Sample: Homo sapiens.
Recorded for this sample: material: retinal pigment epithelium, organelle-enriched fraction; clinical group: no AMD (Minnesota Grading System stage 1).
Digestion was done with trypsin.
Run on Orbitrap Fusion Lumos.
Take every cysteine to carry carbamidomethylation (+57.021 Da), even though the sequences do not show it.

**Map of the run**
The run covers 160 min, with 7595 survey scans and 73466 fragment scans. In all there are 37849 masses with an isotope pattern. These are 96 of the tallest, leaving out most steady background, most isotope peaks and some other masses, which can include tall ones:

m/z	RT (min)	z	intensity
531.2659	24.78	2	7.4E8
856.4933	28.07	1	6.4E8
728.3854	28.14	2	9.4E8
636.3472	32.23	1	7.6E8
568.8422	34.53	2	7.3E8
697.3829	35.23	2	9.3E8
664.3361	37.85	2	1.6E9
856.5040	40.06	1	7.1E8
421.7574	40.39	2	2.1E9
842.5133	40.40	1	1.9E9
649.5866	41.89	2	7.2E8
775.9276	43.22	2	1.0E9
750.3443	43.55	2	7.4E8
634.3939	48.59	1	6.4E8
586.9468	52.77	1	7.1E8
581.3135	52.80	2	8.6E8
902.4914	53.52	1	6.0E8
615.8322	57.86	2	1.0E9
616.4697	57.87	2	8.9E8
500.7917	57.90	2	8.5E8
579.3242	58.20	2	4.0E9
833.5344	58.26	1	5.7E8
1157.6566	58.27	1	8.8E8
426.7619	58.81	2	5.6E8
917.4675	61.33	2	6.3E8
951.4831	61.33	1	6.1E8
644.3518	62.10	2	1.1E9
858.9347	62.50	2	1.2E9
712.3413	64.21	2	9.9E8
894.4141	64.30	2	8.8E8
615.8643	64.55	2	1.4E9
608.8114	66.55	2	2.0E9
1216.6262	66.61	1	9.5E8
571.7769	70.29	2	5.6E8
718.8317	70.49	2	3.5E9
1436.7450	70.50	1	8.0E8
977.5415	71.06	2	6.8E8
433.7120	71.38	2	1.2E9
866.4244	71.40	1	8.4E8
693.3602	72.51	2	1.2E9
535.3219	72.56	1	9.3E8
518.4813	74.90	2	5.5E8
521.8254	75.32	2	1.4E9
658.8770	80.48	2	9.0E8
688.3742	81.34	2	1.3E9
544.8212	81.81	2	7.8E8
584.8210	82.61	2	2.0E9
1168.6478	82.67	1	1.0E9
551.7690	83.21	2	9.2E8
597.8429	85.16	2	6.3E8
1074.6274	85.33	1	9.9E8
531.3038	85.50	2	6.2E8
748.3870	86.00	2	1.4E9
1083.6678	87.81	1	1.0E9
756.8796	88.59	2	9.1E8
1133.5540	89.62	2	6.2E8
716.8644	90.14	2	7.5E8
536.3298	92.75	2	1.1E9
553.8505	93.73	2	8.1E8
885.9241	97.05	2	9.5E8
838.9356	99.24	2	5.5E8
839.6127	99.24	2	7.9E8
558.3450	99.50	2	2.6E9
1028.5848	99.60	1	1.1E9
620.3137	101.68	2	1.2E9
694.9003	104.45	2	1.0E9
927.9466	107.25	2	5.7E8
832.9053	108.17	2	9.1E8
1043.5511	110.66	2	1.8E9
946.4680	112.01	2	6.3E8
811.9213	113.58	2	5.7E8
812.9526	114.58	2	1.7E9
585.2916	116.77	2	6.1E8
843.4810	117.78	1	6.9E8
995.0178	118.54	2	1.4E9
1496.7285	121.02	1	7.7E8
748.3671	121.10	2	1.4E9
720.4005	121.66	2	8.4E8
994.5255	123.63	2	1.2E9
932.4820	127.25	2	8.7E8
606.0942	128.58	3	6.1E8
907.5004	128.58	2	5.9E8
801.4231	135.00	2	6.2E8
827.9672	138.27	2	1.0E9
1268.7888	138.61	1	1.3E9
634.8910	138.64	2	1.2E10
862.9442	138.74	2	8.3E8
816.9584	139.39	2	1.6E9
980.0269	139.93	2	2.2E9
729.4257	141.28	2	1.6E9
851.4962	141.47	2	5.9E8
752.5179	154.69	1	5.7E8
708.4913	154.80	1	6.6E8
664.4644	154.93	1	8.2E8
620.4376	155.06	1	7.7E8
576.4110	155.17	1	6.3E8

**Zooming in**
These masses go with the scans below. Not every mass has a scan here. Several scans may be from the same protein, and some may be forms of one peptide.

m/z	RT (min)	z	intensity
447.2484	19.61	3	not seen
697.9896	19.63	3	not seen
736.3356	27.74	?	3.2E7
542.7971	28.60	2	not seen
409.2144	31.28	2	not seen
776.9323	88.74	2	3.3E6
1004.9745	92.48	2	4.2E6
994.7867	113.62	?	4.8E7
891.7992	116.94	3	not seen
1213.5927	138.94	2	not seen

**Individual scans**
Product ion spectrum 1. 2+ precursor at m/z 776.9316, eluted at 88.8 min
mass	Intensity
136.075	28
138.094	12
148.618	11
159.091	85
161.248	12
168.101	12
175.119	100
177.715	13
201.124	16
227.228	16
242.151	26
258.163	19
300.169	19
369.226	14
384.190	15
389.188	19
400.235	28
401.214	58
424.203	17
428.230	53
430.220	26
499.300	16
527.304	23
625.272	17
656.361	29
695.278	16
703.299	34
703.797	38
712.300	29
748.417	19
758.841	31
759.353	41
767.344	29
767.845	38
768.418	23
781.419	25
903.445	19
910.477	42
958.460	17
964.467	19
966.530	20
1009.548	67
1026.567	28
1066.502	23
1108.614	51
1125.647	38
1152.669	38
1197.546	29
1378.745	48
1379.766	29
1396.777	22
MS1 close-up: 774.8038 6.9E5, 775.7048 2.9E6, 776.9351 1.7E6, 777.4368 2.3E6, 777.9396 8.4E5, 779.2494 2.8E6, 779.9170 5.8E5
Annotated peaks:
ion	m/z
y1	175.119
immonium W	159.091
y8-NH3	1009.548
y3	401.214
b4	428.230
y9-NH3	1108.614
b12	1378.745
y7-NH3	910.477
b10	1152.669
y9	1125.647
y10++	656.361
y8	1026.567
a4	400.235
b3	242.151
y6-NH3	781.419
prec-NH3++	768.418
b5	527.304
int LW	300.169
y12++	748.417
a5	499.300
y3-NH3	384.190
Best match: GALWVVEQLRPER
Est. probability: 99%
Close rivals: -
From: Endonuclease G, mitochondrial (ENDOG, Q14249)

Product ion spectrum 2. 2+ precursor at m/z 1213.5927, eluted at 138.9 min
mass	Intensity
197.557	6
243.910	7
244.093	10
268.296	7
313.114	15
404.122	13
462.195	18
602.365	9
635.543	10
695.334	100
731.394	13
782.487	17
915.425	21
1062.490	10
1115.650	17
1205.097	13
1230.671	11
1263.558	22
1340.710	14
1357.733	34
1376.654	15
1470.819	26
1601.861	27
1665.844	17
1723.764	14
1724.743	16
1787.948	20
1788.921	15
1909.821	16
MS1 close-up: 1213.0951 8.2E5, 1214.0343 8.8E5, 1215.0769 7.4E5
Annotated peaks:
ion	m/z
y13	1357.733
y15	1601.861
y14	1470.819
y16	1787.948
y11	1115.650
y13-NH3	1340.710
y7	731.394
prec-NH3++	1205.097
y6	602.365
Best match: TYCDVWMIQNGTLIESGIIGR
Est. probability: 90%
Close rivals: -
From: ATP-binding cassette sub-family D member 3 (ABCD3, P28288)

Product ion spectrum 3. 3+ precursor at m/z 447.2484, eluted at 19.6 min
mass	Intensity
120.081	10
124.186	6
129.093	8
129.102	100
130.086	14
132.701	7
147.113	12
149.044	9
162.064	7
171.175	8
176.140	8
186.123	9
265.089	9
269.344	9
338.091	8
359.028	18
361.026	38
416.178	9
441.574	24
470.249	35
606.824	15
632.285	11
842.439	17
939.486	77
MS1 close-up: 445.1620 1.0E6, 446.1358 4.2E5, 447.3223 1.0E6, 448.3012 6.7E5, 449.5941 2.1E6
Annotated peaks:
ion	m/z
y1-H2O	129.102
y8	939.486
y8++	470.249
prec-NH3+++	441.574
y7	842.439
y1-NH3	130.086
y1	147.113
Best match: KSGKPPLQNNEK
Est. probability: 90%
Close rivals: -
From: ATP-binding cassette sub-family D member 3 (ABCD3, P28288)

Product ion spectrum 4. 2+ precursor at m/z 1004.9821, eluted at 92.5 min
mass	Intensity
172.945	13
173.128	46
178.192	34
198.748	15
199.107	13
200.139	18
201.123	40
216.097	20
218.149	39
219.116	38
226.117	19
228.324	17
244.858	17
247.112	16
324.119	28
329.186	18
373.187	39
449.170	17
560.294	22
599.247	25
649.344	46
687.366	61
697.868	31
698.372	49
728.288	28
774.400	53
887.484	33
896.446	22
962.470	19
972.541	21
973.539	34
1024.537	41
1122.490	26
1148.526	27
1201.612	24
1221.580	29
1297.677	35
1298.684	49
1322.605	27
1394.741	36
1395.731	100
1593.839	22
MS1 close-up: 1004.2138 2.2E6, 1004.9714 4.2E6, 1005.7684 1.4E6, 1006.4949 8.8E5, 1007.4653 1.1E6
Annotated peaks:
ion	m/z
y7	687.366
y8	774.400
y10	1024.537
y2-NH3	201.123
int PFQ	373.187
y2	218.149
y9	887.484
b6	728.288
b3	324.119
b12	1322.605
b10	1122.490
b5	599.247
y2-H2O	200.139
y3-H2O	329.186
Best match: (-17.03)-QDPFQESGLHLSPTAAEAK
Est. probability: 90%
Close rivals: -
From: Na(+)/H(+) exchange regulatory cofactor NHE-RF2 (NHERF2, Q15599)

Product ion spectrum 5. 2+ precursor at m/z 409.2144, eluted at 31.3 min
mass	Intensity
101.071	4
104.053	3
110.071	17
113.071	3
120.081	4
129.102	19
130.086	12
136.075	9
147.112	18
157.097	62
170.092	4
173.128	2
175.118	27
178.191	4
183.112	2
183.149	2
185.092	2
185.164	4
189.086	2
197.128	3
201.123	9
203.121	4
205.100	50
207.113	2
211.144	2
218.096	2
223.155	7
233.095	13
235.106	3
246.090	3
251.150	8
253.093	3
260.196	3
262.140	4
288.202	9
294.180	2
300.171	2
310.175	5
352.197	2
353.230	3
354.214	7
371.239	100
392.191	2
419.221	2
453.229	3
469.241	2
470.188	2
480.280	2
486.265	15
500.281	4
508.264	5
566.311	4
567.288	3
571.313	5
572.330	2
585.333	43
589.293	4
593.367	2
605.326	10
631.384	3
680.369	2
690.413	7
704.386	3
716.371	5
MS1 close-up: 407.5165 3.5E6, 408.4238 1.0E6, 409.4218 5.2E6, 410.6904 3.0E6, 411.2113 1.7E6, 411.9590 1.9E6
Annotated peaks:
ion	m/z
y3	371.239
a2	205.100
y5	585.333
y1	175.118
y4	486.265
b2	233.095
y3-NH3	354.214
y6	716.371
immonium M	104.053
y3-H2O	353.230
int PV	197.128
y4-NH3	469.241
Best match: TMVDPVR
Est. probability: 99%
Close rivals: -
From: Surfeit locus protein 1 (SURF1, Q15526)

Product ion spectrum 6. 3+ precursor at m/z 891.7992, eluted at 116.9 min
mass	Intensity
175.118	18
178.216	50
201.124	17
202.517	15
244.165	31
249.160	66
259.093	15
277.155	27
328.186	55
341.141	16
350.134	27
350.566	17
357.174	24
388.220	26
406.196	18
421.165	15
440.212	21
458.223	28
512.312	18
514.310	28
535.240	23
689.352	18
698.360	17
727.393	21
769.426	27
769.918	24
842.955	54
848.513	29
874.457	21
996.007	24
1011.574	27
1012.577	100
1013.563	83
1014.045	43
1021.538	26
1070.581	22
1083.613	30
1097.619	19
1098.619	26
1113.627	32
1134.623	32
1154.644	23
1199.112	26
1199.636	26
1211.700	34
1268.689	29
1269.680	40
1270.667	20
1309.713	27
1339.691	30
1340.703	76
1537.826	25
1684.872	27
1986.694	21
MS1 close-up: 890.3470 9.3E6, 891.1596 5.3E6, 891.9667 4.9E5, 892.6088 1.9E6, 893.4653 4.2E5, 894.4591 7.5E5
Annotated peaks:
ion	m/z
y8	1012.577
a2	249.160
y15++	842.955
y20++	1134.623
y9	1113.627
b2	277.155
y15	1684.872
y14++	769.426
y21++	1199.112
y14	1537.826
int EIN	357.174
b4	535.240
b3	406.196
y1	175.118
Best match: LYEEINQVFGNGPVTPEKIEQLR
Est. probability: 90%
Close rivals: -
From: Cytochrome P450 20A1 (CYP20A1, Q6UW02)

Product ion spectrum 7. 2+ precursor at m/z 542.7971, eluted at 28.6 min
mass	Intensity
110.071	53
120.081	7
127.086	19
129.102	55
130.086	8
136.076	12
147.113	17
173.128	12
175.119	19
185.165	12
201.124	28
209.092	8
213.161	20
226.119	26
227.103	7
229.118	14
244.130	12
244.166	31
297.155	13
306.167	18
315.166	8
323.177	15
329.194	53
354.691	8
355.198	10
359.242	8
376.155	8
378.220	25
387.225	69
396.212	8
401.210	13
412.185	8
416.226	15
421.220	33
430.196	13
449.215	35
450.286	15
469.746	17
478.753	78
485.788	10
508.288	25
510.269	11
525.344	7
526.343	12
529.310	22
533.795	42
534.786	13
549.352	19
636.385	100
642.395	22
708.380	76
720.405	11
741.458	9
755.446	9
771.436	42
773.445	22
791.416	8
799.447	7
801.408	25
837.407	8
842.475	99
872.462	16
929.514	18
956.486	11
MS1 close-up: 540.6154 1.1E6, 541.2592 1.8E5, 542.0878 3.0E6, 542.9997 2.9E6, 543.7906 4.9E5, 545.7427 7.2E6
Annotated peaks:
ion	m/z
y5	636.385
y6++	387.225
y1-H2O	129.102
immonium H	110.071
prec-H2O++	533.795
b4	449.215
a4	421.220
y6-H2O++	378.220
y6	773.445
y4	549.352
y1	147.113
b8++	469.746
y3	450.286
y1-NH3	130.086
immonium F	120.081
Best match: (-17.03)-QTVHSVFRK
Est. probability: 98%
Close rivals: -
From: ATP-binding cassette sub-family D member 3 (ABCD3, P28288)

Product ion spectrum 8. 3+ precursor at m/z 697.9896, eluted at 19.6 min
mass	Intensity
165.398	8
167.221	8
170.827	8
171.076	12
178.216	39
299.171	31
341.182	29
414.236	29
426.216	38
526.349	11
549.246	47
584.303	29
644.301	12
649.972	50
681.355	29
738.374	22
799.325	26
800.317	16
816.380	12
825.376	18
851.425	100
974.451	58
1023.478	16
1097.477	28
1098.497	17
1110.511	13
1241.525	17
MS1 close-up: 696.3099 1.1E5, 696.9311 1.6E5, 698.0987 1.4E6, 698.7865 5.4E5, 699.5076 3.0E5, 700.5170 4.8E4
Annotated peaks:
ion	m/z
y9	851.425
y21++	974.451
y21+++	649.972
y9++	426.216
y3-H2O	299.171
y4	414.236
y6	584.303
y7	681.355
y7++	341.182
y8	738.374
y18++	825.376
b14	1241.525
y11	1023.478
y12	1110.511
y18-H2O++	816.380
int P(+15.99)G	171.076
Best match: GSP(+15.99)GKP(+15.99)GPQGSSGDP(+15.99)GPP(+15.99)GPP(+15.99)GK
Est. probability: 35%
Close rivals: -
From: Collectin-12 (COLEC12, Q5KU26), if the peptide is right

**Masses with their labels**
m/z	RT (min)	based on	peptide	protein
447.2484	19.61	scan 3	KSGKPPLQNNEK	ABCD3
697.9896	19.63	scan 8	GSP(+15.99)GKP(+15.99)GPQGSSGDP(+15.99)GPP(+15.99)GPP(+15.99)GK (only a guess)	COLEC12, if the peptide is right
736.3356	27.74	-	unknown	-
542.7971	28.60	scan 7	(-17.03)-QTVHSVFRK	ABCD3
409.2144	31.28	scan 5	TMVDPVR	SURF1
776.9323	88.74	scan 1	GALWVVEQLRPER	ENDOG
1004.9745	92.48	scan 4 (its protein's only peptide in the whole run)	(-17.03)-QDPFQESGLHLSPTAAEAK	NHERF2 (rests on one peptide)
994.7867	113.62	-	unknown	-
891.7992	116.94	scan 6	LYEEINQVFGNGPVTPEKIEQLR	CYP20A1
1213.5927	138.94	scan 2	TYCDVWMIQNGTLIESGIIGR	ABCD3

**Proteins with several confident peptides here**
- Scans 2, 3 and 7: 3 peptides of ATP-binding cassette sub-family D member 3 (ABCD3, P28288). These scans cover residues 39-50, 97-117 and 290-298 of its 659 residues.